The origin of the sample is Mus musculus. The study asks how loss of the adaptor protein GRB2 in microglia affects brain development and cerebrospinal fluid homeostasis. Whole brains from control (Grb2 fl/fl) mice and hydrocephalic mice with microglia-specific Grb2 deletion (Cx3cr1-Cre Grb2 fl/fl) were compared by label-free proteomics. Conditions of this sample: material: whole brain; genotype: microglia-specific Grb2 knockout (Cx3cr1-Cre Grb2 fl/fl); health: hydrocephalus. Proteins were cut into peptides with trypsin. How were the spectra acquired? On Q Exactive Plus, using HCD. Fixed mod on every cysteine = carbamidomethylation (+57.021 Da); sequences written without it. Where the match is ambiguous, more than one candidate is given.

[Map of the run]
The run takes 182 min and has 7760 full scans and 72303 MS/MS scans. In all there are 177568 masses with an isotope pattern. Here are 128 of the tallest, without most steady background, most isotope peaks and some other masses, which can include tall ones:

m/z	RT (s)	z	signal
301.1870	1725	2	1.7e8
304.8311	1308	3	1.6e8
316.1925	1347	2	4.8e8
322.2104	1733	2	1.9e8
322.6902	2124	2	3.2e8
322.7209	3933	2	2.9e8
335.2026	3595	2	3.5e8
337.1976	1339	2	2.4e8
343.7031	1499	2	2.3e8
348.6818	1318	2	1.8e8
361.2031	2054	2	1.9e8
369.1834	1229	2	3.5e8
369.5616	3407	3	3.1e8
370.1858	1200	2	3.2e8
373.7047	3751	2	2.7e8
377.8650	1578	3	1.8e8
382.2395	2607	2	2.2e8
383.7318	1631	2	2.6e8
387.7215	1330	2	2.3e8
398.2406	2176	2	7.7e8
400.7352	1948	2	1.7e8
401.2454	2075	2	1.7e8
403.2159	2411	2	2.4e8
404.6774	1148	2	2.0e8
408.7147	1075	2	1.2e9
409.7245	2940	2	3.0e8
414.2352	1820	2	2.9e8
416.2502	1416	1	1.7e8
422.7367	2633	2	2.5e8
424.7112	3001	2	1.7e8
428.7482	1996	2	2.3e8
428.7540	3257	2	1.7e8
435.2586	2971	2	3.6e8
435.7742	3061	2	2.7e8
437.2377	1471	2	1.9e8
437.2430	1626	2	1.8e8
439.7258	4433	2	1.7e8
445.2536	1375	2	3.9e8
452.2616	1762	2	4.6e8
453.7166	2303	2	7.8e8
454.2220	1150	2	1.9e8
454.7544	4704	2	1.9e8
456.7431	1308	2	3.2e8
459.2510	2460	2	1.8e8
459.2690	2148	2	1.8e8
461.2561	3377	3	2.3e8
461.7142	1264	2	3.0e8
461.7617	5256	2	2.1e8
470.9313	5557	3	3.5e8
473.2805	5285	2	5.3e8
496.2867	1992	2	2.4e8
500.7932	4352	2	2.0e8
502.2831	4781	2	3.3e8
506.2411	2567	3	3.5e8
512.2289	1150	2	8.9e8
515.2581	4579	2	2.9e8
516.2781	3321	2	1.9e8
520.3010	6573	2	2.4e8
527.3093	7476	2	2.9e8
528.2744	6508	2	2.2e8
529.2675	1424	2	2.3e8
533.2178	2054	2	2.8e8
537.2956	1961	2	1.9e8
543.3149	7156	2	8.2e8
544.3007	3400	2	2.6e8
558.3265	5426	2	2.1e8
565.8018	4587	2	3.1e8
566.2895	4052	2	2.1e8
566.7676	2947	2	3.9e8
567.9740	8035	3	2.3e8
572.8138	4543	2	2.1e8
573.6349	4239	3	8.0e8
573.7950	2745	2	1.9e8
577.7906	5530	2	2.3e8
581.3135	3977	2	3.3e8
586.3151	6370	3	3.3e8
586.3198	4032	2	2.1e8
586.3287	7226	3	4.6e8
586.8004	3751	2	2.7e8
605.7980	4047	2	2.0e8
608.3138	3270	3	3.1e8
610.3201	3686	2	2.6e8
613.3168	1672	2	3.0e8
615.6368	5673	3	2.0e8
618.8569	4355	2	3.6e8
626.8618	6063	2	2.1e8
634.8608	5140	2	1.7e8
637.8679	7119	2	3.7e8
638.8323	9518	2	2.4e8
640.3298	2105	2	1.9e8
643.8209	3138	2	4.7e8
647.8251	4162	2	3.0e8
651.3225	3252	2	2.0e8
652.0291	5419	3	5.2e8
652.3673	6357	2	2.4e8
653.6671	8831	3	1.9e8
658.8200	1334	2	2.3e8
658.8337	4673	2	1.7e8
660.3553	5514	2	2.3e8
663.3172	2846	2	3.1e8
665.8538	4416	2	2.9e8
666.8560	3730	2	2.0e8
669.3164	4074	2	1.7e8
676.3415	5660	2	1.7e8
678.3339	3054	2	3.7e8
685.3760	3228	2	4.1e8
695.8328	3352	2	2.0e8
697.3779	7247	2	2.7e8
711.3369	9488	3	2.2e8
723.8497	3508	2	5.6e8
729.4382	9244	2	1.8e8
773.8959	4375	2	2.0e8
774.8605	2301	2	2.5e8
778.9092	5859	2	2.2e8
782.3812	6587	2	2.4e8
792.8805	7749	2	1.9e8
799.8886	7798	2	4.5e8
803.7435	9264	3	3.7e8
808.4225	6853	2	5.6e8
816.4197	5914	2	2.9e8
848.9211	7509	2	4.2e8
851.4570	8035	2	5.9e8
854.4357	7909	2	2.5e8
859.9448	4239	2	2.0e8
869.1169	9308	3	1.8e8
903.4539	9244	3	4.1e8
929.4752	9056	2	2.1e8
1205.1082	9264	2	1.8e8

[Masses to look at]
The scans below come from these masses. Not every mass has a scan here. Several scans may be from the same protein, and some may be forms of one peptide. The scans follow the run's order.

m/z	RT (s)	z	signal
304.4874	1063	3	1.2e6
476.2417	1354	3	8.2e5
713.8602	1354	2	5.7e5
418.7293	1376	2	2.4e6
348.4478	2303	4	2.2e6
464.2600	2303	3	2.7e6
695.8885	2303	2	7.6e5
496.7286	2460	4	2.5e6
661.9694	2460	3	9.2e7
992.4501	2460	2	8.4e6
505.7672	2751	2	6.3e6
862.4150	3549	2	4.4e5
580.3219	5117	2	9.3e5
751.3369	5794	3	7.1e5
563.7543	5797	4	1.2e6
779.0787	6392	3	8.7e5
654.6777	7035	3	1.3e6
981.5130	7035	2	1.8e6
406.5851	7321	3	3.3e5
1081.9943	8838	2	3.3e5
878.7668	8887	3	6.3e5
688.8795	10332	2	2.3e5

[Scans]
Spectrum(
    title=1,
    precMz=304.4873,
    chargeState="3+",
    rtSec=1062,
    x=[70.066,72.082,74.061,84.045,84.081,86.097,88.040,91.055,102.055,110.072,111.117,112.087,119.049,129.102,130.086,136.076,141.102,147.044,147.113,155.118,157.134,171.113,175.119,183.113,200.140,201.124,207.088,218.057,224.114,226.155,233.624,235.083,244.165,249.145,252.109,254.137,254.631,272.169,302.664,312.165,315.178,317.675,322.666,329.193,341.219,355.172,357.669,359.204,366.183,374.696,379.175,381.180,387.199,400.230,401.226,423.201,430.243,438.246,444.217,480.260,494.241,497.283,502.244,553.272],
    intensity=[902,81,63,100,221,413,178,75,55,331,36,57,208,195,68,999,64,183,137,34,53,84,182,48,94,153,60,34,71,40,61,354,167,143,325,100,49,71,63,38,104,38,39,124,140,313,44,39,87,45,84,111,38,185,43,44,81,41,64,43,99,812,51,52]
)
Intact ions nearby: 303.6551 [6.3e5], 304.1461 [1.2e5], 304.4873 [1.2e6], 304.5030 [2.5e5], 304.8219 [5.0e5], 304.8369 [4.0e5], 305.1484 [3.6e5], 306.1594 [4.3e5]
ID: YNHPAGPR (confidence 0.99)
Peaks accounted for:
- immonium P, 70.066
- immonium H, 110.072
- immonium R-NH3, 112.087
- immonium Y, 136.076
- y1+, 175.119
- int NH-CO, 224.114
- y5++, 249.145
- int NH, 252.109
- y2+, 272.169
- y3-NH3+, 312.165
- y6++, 317.675
- y3+, 329.193
- y7-NH3++, 366.183
- y7++, 374.696
- y4+, 400.230
- y5-NH3+, 480.260
- y5+, 497.283

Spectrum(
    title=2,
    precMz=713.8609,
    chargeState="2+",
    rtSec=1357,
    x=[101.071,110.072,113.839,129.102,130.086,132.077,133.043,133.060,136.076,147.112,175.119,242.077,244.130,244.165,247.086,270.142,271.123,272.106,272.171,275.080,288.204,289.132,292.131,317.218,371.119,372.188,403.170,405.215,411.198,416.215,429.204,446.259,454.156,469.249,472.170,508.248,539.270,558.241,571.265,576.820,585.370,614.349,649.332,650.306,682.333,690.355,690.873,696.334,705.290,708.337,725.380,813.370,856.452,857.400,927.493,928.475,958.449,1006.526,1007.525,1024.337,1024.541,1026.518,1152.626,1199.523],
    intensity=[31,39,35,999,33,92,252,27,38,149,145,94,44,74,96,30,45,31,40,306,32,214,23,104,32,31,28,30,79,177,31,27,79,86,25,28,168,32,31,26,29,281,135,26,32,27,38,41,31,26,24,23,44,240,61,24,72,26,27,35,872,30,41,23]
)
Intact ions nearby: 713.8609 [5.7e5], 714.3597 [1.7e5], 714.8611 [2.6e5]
ID: GGCKPANQPAEGLK (confidence 0.99)
Peaks accounted for:
- immonium Q, 101.071
- y1-H2O+, 129.102
- y1-NH3+, 130.086
- immonium C(cam), 133.043
- y1+, 147.112
- a3+, 247.086
- b3+, 275.080
- y3+, 317.218
- b4+, 403.170
- int PANQ, 411.198
- y4+, 446.259
- int PANQP, 508.248
- b6+, 571.265
- y11++, 576.820
- y6+, 614.349
- y7-NH3+, 725.380
- b8+, 813.370
- y8+, 856.452
- y9+, 927.493
- y10-H2O+, 1006.526
- y10-NH3+, 1007.525
- y10+, 1024.541
- y11+, 1152.626

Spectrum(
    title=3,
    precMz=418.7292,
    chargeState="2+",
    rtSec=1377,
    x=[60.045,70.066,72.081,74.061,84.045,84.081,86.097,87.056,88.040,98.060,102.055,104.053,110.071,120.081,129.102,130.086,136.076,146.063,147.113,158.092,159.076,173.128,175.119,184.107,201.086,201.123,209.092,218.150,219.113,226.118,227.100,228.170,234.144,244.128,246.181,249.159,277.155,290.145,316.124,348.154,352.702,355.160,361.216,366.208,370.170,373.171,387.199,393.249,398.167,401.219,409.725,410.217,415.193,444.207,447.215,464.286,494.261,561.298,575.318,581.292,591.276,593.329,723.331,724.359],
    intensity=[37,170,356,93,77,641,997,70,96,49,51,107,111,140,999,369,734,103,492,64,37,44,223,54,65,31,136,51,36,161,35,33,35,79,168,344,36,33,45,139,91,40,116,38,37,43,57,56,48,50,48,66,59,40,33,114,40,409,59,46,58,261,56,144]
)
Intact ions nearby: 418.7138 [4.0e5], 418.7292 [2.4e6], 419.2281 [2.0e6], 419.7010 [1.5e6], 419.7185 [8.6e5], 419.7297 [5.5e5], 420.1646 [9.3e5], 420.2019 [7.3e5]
ID: DKEAFVK (confidence 0.99)
Peaks accounted for:
- immonium V, 72.081
- immonium E-H2O, 84.045
- immonium K-NH3, 84.081
- a1+, 88.040
- immonium E, 102.055
- immonium F, 120.081
- y1-H2O+, 129.102
- y1-NH3+, 130.086
- y1+, 147.113
- b2-H2O+, 226.118
- b2-NH3+, 227.100
- y2-H2O+, 228.170
- b2+, 244.128
- y2+, 246.181
- int EAF, 348.154
- y6-NH3++, 352.702
- b3-H2O+, 355.160
- y6++, 361.216
- b3+, 373.171
- y3+, 393.249
- p-H2O++, 409.725
- p-NH3++, 410.217
- b4+, 444.207
- y4+, 464.286
- y5-H2O+, 575.318
- b5+, 591.276
- y5+, 593.329

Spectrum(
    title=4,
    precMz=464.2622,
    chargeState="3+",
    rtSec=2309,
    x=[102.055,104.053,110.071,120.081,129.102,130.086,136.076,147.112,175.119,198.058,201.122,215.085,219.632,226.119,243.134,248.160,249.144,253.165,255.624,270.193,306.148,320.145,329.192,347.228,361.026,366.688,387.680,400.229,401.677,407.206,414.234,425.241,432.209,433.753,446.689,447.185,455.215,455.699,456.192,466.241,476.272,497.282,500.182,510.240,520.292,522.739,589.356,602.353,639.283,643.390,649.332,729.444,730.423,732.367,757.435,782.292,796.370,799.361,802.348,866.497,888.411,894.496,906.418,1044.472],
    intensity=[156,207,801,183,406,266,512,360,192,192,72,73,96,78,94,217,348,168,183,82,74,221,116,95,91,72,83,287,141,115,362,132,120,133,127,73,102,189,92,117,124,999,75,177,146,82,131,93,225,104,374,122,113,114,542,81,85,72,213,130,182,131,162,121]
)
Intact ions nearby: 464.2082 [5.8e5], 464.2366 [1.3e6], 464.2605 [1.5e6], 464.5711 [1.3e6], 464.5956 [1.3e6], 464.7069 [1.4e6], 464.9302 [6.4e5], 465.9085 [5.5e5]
Compared with scan 1, this peptide measures about 479.32 Da heavier. Recurring here: that scan's y1+, y3+, y4+, y5+ and y5++.
ID: LRPLYNHPAGPR (confidence 0.99)
Peaks accounted for:
- immonium H, 110.071
- immonium Y, 136.076
- y1+, 175.119
- int PAG, 226.119
- y5++, 249.144
- b2-NH3+, 253.165
- b2+, 270.193
- y3+, 329.192
- y4+, 400.229
- y5+, 497.282
- b5+, 643.390
- a6+, 729.444
- b6+, 757.435
- a7+, 866.497
- b7+, 894.496
Likely co-fragmented peptide: TRHDEYLEVTK/3 at m/z 464.24, with y1+ 147.112, y2+ 248.160, y3+ 347.228, y4+ 476.272, b4+ 510.240, y5+ 589.356, b5+ 639.283, b6+ 802.348, b8+ 1044.472

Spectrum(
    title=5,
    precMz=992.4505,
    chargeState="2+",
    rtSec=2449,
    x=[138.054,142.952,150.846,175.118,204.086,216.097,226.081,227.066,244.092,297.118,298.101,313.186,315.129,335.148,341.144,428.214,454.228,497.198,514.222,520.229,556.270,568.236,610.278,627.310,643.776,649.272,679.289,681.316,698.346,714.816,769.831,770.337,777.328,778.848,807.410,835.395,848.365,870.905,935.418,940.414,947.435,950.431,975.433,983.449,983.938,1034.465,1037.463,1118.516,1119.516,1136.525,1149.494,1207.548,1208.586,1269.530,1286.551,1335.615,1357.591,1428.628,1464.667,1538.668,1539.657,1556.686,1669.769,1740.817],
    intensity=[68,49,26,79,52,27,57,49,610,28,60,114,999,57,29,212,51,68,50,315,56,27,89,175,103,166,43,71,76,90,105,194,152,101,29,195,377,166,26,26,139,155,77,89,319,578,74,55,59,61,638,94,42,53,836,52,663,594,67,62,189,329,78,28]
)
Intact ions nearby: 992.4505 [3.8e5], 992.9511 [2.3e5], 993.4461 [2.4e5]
ID: NEAIQAAHDSVAQEGQCR (confidence 0.99)
Peaks accounted for:
- y1+, 175.118
- a2+, 216.097
- b2-H2O+, 226.081
- b2-NH3+, 227.066
- b2+, 244.092
- b3-H2O+, 297.118
- b3-NH3+, 298.101
- int AIQ, 313.186
- b3+, 315.129
- y2+, 335.148
- b4+, 428.214
- y4+, 520.229
- b5+, 556.270
- b6-NH3+, 610.278
- b6+, 627.310
- y11++, 643.776
- y5+, 649.272
- b7-NH3+, 681.316
- b7+, 698.346
- y13++, 714.816
- y14-NH3++, 770.337
- y6+, 777.328
- y14++, 778.848
- a8+, 807.410
- b8+, 835.395
- y7+, 848.365
- y16++, 870.905
- y17++, 935.418
- y8+, 947.435
- b9+, 950.431
- p-H2O++, 983.449
- p-NH3++, 983.938
- y9+, 1034.465
- b10+, 1037.463
- b11-H2O+, 1118.516
- b11-H2O+ iso1, 1119.516
- b11+, 1136.525
- y10+, 1149.494
- y11-NH3+, 1269.530
- y11+, 1286.551
- b13+, 1335.615
- y12+, 1357.591
- y13+, 1428.628
- b14+, 1464.667
- y14-H2O+, 1538.668
- y14-NH3+, 1539.657
- y14+, 1556.686
- y15+, 1669.769
- y16+, 1740.817

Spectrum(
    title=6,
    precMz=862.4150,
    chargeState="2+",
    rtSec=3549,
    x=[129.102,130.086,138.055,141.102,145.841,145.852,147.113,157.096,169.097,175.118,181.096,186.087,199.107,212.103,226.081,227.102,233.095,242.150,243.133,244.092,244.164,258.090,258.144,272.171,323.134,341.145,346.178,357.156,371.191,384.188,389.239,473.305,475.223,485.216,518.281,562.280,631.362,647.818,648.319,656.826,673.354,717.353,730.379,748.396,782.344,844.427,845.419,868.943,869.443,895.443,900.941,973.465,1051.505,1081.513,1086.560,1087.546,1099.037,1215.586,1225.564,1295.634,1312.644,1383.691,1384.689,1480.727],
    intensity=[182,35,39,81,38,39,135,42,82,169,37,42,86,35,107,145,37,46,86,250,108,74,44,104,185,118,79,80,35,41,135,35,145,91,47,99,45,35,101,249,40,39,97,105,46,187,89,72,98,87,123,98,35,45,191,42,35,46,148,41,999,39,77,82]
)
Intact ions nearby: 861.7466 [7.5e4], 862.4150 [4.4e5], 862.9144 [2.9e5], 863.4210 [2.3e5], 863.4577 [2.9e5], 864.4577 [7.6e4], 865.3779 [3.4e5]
ID: ENPAPELENGQEQLR (confidence 0.99)
Peaks accounted for:
- int PA-CO, 141.102
- int PA, 169.097
- y1+, 175.118
- int GQ, 186.087
- int PE-CO, 199.107
- int NP, 212.103
- b2-H2O+, 226.081
- int PE, 227.102
- int EL, 243.133
- b2+, 244.092
- b3-H2O+, 323.134
- b3+, 341.145
- y11-H2O++, 647.818
- y11-NH3++, 648.319
- y11++, 656.826
- y5+, 673.354
- y6+, 730.379
- y7+, 844.427
- y8+, 973.465
- y9+, 1086.560
- y10+, 1215.586
- y11-NH3+, 1295.634
- y11+, 1312.644
- y12+, 1383.691
- y13+, 1480.727
Likely co-fragmented peptide: AGLEQGSDAGYLAESQK/2 at m/z 862.41, with y1+ 147.113, b3+ 242.150, b4+ 371.191, y5+ 562.280, y8+ 895.443, y10+ 1081.513, y12+ 1225.564

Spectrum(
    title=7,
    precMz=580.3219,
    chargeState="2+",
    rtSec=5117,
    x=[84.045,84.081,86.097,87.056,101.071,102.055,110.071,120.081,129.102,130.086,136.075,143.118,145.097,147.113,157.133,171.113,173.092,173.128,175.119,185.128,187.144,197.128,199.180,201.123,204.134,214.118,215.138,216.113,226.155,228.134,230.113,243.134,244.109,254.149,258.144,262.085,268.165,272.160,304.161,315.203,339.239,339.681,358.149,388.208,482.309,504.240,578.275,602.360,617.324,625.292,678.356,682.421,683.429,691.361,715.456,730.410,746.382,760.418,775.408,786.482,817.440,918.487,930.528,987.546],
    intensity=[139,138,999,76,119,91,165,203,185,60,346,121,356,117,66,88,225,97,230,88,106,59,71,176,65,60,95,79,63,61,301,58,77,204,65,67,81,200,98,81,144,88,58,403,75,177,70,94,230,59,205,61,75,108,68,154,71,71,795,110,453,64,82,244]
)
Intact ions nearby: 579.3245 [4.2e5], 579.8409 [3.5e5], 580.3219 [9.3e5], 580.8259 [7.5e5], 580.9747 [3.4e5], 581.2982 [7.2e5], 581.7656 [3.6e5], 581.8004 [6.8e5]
ID: TAGLSLLAEER (confidence 0.99)
Peaks accounted for:
- immonium E-H2O, 84.045
- immonium L/I, 86.097
- immonium E, 102.055
- a2+, 145.097
- b2+, 173.092
- y1+, 175.119
- b3+, 230.113
- int GLS, 258.144
- y2+, 304.161
- y4+, 504.240
- y5+, 617.324
- y6+, 730.410
- y7+, 817.440
- y8+, 930.528
- y9+, 987.546
Likely co-fragmented peptide: GWNILTNSEK/2 at m/z 581.30, with y1+ 147.113, b2+ 244.109, b3+ 358.149, y5+ 578.275, y6+ 691.361, y8+ 918.487

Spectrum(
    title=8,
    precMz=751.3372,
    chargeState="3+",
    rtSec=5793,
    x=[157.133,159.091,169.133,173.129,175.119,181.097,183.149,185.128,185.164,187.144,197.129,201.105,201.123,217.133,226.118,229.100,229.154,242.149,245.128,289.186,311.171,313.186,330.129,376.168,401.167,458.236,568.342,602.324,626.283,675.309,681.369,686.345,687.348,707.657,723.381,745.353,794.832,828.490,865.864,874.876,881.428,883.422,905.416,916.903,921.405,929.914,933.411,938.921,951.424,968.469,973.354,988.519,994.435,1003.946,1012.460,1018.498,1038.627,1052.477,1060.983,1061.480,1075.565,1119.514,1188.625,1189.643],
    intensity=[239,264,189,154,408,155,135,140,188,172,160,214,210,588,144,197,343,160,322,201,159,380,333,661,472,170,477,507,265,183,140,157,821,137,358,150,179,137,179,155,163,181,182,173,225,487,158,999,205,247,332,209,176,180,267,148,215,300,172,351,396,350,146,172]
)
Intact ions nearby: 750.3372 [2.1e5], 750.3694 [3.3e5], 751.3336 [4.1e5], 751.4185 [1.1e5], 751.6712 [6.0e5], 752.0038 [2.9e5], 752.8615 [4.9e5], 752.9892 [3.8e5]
ID: MPFPVNHGASSEDSLLQDAAK with a calcium ion in place of two protons (+37.947 Da) (unlocalised) (confidence 0.35)
Peaks accounted for:
- a2+, 201.105
- y2-NH3+, 201.123
- b2+, 229.100
- y3+, 289.186
- int PVN, 311.171
- b3+, 376.168
- y18+++, 626.283
- y19+++, 675.309
- b6+, 686.345
- y20+++, 707.657
- y18-H2O++, 929.914
- y18++, 938.921
- y19-NH3++, 1003.946
- y19++, 1012.460
- y20-NH3++, 1052.477
- y20++, 1060.983
- y20++ iso1, 1061.480

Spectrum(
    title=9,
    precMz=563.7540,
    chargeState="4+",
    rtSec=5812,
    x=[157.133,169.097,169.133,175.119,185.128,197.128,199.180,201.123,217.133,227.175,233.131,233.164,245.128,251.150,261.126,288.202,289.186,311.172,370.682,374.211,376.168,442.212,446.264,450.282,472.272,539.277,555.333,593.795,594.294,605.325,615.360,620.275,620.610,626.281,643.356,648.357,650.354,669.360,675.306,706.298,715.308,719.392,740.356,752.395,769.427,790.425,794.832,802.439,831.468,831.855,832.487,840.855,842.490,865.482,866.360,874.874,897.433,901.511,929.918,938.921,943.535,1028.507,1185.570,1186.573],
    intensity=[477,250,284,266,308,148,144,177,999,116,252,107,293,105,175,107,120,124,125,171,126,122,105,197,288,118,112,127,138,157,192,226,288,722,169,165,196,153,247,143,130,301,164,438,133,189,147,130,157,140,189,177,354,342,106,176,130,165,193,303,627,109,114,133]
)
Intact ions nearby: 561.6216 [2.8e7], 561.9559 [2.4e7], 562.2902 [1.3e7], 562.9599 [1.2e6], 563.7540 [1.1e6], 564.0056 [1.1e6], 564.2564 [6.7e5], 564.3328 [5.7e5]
ID: no reliable match

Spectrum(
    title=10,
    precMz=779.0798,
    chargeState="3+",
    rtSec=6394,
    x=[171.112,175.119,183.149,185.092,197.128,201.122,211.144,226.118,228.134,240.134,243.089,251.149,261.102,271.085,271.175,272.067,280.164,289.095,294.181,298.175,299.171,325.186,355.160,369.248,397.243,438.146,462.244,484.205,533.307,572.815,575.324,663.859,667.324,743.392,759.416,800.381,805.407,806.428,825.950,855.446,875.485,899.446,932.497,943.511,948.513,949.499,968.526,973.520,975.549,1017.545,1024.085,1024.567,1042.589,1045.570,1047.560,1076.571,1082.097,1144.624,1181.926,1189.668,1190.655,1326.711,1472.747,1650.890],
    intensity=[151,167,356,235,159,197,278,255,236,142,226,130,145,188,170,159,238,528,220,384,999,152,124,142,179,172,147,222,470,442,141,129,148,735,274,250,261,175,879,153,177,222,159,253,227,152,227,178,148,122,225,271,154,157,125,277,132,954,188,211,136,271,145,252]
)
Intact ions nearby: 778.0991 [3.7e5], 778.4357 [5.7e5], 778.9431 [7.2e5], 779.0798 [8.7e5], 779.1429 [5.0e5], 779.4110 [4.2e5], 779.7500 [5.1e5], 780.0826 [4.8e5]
ID: QCPSIVPQVHIQAATATPAAFK (confidence 0.99)
Peaks accounted for:
- int PAA, 240.134
- a2+, 261.102
- b2-H2O+, 271.085
- b2-NH3+, 272.067
- int PSI-H2O, 280.164
- b2+, 289.095
- y2+, 294.181
- int PSI, 298.175
- int VPQ, 325.186
- int PSIV, 397.243
- int PQVH, 462.244
- y5+, 533.307
- int PQVHI, 575.324
- y13++, 663.859
- b6-H2O+, 667.324
- y16++, 825.950
- y17++, 875.485
- y10+, 948.513
- y19++, 975.549
- y11+, 1076.571
- y13+, 1326.711
- y16+, 1650.890

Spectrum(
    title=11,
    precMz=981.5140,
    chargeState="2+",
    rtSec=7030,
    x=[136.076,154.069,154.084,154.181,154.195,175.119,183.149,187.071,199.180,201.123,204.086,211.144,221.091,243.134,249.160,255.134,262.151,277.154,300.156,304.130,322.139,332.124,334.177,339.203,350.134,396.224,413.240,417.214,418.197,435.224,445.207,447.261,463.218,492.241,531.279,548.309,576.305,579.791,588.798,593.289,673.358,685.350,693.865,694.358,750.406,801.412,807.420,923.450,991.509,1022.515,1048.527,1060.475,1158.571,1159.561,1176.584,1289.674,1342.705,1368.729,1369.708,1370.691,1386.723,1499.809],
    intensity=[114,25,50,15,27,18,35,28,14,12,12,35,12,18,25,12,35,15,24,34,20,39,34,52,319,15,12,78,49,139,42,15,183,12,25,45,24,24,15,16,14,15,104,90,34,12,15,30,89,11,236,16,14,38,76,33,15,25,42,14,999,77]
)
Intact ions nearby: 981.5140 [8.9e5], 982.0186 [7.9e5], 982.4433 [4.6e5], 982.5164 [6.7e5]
ID: EGYIIPLQGPSLTTTESR (confidence 0.99)
Peaks accounted for:
- immonium Y, 136.076
- y1+, 175.119
- int IP-CO, 183.149
- b2+, 187.071
- int SL, 201.123
- int IP, 211.144
- int GY, 221.091
- int YI-CO, 249.160
- y2+, 262.151
- int YI, 277.154
- a3+, 322.139
- b3-H2O+, 332.124
- int GYI, 334.177
- int PLQ, 339.203
- b3+, 350.134
- int PLQG, 396.224
- a4+, 435.224
- b4-H2O+, 445.207
- int GYII, 447.261
- b4+, 463.218
- y4+, 492.241
- a5+, 548.309
- b5+, 576.305
- y11-H2O++, 579.791
- y11++, 588.798
- y5+, 593.289
- b6+, 673.358
- y13-NH3++, 685.350
- y13++, 693.865
- y14++, 750.406
- y7+, 807.420
- y9+, 991.509
- y10+, 1048.527
- y11-H2O+, 1158.571
- y11-NH3+, 1159.561
- y11+, 1176.584
- y12+, 1289.674
- y13+, 1386.723
- y14+, 1499.809

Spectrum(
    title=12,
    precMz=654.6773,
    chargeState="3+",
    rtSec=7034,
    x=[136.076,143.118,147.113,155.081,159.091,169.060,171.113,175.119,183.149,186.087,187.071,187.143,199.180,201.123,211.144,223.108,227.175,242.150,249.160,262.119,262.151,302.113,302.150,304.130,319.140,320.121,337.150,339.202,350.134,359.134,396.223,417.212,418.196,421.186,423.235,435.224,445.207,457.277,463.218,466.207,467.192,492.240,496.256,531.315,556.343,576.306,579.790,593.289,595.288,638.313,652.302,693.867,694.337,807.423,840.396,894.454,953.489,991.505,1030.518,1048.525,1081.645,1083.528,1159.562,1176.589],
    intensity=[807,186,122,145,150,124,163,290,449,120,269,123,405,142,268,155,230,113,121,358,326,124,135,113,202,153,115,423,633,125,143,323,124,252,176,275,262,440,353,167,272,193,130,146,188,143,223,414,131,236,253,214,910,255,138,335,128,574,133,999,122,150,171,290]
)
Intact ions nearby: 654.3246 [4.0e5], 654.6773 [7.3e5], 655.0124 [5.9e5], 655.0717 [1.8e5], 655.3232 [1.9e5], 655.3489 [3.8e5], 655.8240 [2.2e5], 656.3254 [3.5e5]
The same neutral mass as scan 11, in a different charge state and at about the same time. The peaks in common include scan 11's y2+, y4+, y5+, y7+, y9+, y10+, y11+ and y13++.
ID: EGYIIPLQGPSLTTTESR (confidence 0.99)
Peaks accounted for:
- immonium Y, 136.076
- int GP, 155.081
- b2-H2O+, 169.060
- y1+, 175.119
- int IP-CO, 183.149
- int QG, 186.087
- b2+, 187.071
- int II-CO, 199.180
- int SL, 201.123
- int IP, 211.144
- int II, 227.175
- int LQ, 242.150
- y2+, 262.151
- int PLQ, 339.202
- b3+, 350.134
- int PLQG, 396.223
- a4+, 435.224
- b4-H2O+, 445.207
- b4+, 463.218
- y4+, 492.240
- y9++, 496.256
- b5+, 576.306
- y11-H2O++, 579.790
- y5+, 593.289
- y13++, 693.867
- y6+, 694.337
- y7+, 807.423
- y8+, 894.454
- y9+, 991.505
- y10-H2O+, 1030.518
- y10+, 1048.525
- y11-NH3+, 1159.562
- y11+, 1176.589

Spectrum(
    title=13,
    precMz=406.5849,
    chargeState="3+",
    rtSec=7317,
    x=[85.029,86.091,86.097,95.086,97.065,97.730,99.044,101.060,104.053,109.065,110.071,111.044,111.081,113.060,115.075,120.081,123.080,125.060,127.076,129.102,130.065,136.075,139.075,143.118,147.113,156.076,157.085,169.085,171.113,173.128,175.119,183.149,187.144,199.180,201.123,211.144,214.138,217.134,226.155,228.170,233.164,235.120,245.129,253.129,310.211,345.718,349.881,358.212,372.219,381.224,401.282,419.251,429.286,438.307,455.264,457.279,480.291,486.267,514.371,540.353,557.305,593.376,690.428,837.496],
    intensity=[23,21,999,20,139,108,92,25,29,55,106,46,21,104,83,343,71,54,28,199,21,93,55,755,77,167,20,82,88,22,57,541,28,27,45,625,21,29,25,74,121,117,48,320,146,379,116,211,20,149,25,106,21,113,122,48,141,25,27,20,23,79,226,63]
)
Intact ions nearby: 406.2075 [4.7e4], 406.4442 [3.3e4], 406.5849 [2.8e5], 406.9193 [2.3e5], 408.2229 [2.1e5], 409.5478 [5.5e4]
ID: GLPLFPLVKPH (confidence 0.99)
Peaks accounted for:
- immonium L/I, 86.097
- immonium H, 110.071
- immonium F, 120.081
- a2+, 143.118
- y1+, 156.076
- b2+, 171.113
- int LP-CO, 183.149
- int LP, 211.144
- int FP-CO, 217.134
- int KP, 226.155
- int VK, 228.170
- y2-H2O+, 235.120
- int FP, 245.129
- y2+, 253.129
- int PLV, 310.211
- y6++, 345.718
- y9+++, 349.881
- int PLF, 358.212
- y3+, 381.224
- y7++, 419.251
- int PLVK, 438.307
- int PLFP, 455.264
- int FPLV, 457.279
- y4+, 480.291
- y5+, 593.376
- y6+, 690.428
- y7+, 837.496

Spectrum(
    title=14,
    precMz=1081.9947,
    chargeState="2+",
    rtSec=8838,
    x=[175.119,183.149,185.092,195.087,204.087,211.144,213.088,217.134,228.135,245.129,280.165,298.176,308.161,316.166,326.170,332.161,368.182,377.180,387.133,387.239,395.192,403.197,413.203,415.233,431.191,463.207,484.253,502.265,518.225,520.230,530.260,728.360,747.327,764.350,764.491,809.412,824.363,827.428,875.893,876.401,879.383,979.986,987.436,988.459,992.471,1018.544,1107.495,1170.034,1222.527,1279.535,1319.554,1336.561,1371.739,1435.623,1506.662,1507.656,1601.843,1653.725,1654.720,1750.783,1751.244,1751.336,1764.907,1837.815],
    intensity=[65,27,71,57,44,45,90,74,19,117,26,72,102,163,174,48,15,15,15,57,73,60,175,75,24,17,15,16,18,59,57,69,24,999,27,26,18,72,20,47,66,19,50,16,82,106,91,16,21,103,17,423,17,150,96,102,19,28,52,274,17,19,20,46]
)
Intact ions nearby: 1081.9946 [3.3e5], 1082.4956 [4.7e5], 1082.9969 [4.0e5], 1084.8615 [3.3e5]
ID: DPLSPFAVGGDDLDPFGCQR (confidence 0.99)
Peaks accounted for:
- y1+, 175.119
- int PL-CO, 183.149
- a2+, 185.092
- int PL, 211.144
- b2+, 213.088
- int PF-CO, 217.134
- int AVG, 228.135
- int PF, 245.129
- a3+, 298.176
- b3-H2O+, 308.161
- int PFA, 316.166
- b3+, 326.170
- int SPF, 332.161
- b4-H2O+, 395.192
- int SPFA, 403.197
- b4+, 413.203
- int PFAV, 415.233
- y3+, 463.207
- y4+, 520.230
- b7+, 728.360
- y6-NH3+, 747.327
- y6+, 764.350
- b8-H2O+, 809.412
- b8+, 827.428
- y16++, 875.893
- y7+, 879.383
- y8+, 992.471
- y9+, 1107.495
- y10+, 1222.527
- y11+, 1279.535
- y12+, 1336.561
- y13+, 1435.623
- y14+, 1506.662
- y14+ iso1, 1507.656
- y15+, 1653.725
- y15+ iso1, 1654.720
- y16+, 1750.783
- y17+, 1837.815

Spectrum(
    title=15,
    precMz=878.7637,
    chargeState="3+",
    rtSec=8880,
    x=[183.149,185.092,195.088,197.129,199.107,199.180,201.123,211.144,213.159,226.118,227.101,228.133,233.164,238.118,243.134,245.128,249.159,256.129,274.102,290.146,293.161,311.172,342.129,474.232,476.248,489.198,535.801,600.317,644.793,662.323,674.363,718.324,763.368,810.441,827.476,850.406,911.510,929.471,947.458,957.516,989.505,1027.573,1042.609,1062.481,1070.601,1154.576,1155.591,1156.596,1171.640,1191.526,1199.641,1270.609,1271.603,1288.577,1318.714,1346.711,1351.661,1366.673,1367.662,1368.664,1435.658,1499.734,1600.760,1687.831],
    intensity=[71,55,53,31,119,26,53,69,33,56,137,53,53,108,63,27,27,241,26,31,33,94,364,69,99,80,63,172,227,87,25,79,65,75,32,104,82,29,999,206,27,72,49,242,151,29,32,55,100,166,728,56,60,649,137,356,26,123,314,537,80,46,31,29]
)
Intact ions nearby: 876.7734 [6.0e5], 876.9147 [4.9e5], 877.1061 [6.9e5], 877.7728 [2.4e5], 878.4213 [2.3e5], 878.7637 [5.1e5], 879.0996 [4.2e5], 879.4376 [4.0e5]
ID: GDTVARPLFLEFPEDPSTWSVDR (confidence 0.99)
Peaks accounted for:
- int PL-CO, 183.149
- int PS, 185.092
- int PE-CO, 199.107
- int TV, 201.123
- int PL, 211.144
- int PE, 227.101
- int LE, 243.134
- int FP, 245.128
- b3+, 274.102
- y2+, 290.146
- int PED, 342.129
- y8++, 474.232
- y4+, 476.248
- int FPED, 489.198
- b10++, 535.801
- b6+, 600.317
- y11++, 644.793
- y5+, 662.323
- y12++, 718.324
- y6+, 763.368
- b8+, 810.441
- y7+, 850.406
- y8+, 947.458
- b9+, 957.516
- a10+, 1042.609
- y9+, 1062.481
- b10+, 1070.601
- a11+, 1171.640
- y10+, 1191.526
- b11+, 1199.641
- y11+, 1288.577
- a12+, 1318.714
- b12+, 1346.711
- y12+, 1435.658
- b15+, 1687.831

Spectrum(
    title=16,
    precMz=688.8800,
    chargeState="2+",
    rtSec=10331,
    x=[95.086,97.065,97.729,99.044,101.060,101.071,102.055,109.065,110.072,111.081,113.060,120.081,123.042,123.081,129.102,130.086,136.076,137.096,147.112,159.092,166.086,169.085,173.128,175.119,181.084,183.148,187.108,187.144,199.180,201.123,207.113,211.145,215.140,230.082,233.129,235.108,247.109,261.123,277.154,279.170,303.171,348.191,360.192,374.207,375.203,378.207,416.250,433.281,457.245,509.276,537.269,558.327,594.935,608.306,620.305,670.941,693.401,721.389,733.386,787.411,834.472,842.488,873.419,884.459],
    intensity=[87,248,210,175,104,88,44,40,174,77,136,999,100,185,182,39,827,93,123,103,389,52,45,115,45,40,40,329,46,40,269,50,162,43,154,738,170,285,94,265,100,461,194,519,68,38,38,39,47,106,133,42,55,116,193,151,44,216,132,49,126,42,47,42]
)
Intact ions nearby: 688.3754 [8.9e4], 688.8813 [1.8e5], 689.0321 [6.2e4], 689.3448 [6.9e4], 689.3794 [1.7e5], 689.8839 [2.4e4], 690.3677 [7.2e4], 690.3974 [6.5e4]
ID: YALLPYLYTLF (confidence 0.99)
Peaks accounted for:
- immonium F, 120.081
- immonium Y, 136.076
- y1+, 166.086
- int LP-CO, 183.148
- int TL-CO, 187.144
- a2+, 207.113
- int LP, 211.145
- int TL, 215.140
- int PY-CO, 233.129
- b2+, 235.108
- int PY, 261.123
- int YL, 277.154
- y2+, 279.170
- b3+, 348.191
- int LPY, 374.207
- int PYLY, 537.269
- b5+, 558.327
- b6+, 721.389
- b7+, 834.472

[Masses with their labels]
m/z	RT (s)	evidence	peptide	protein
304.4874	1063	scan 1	YNHPAGPR	Mpc2
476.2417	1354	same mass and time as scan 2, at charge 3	GGCKPANQPAEGLK	Gprin3
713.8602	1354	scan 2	GGCKPANQPAEGLK	Gprin3
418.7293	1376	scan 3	DKEAFVK	Me3
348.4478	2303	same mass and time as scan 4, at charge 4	LRPLYNHPAGPR	Mpc2
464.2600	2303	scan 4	LRPLYNHPAGPR	Mpc2
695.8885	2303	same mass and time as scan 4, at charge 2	LRPLYNHPAGPR	Mpc2
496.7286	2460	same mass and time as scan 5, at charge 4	NEAIQAAHDSVAQEGQCR	Uchl1
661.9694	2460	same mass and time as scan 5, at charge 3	NEAIQAAHDSVAQEGQCR	Uchl1
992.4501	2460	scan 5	NEAIQAAHDSVAQEGQCR	Uchl1
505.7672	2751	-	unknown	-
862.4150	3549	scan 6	ENPAPELENGQEQLR	Gprin3
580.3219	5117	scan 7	TAGLSLLAEER	Ntmt1
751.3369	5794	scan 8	MPFPVNHGASSEDSLLQDAAK with a calcium ion in place of two protons (+37.947 Da) (unlocalised) (only a guess)	Uchl1, if the peptide is right
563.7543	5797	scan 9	unknown	-
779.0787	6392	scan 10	QCPSIVPQVHIQAATATPAAFK	Gprin3
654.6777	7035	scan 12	EGYIIPLQGPSLTTTESR	Gaa
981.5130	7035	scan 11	EGYIIPLQGPSLTTTESR	Gaa
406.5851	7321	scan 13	GLPLFPLVKPH	Ide
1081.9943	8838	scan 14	DPLSPFAVGGDDLDPFGCQR	Psmf1
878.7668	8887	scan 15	GDTVARPLFLEFPEDPSTWSVDR	Gaa
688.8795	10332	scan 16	YALLPYLYTLF	Gaa

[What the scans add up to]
- Scans 1 and 4: 2 peptides of Mitochondrial pyruvate carrier 2 (Mpc2, Q9D023). These scans cover residues 28-39 of its 127 residues.
- Scans 2, 6 and 10: 3 peptides of G protein-regulated inducer of neurite outgrowth 3 (Gprin3, Q8BWS5). These scans cover residues 337-351 and 378-413 of its 763 residues.
- Scans 11, 12, 15 and 16: 3 peptides of Lysosomal alpha-glucosidase (Gaa, P70699). These scans cover residues 703-713, 720-742 and 821-838 of its 953 residues.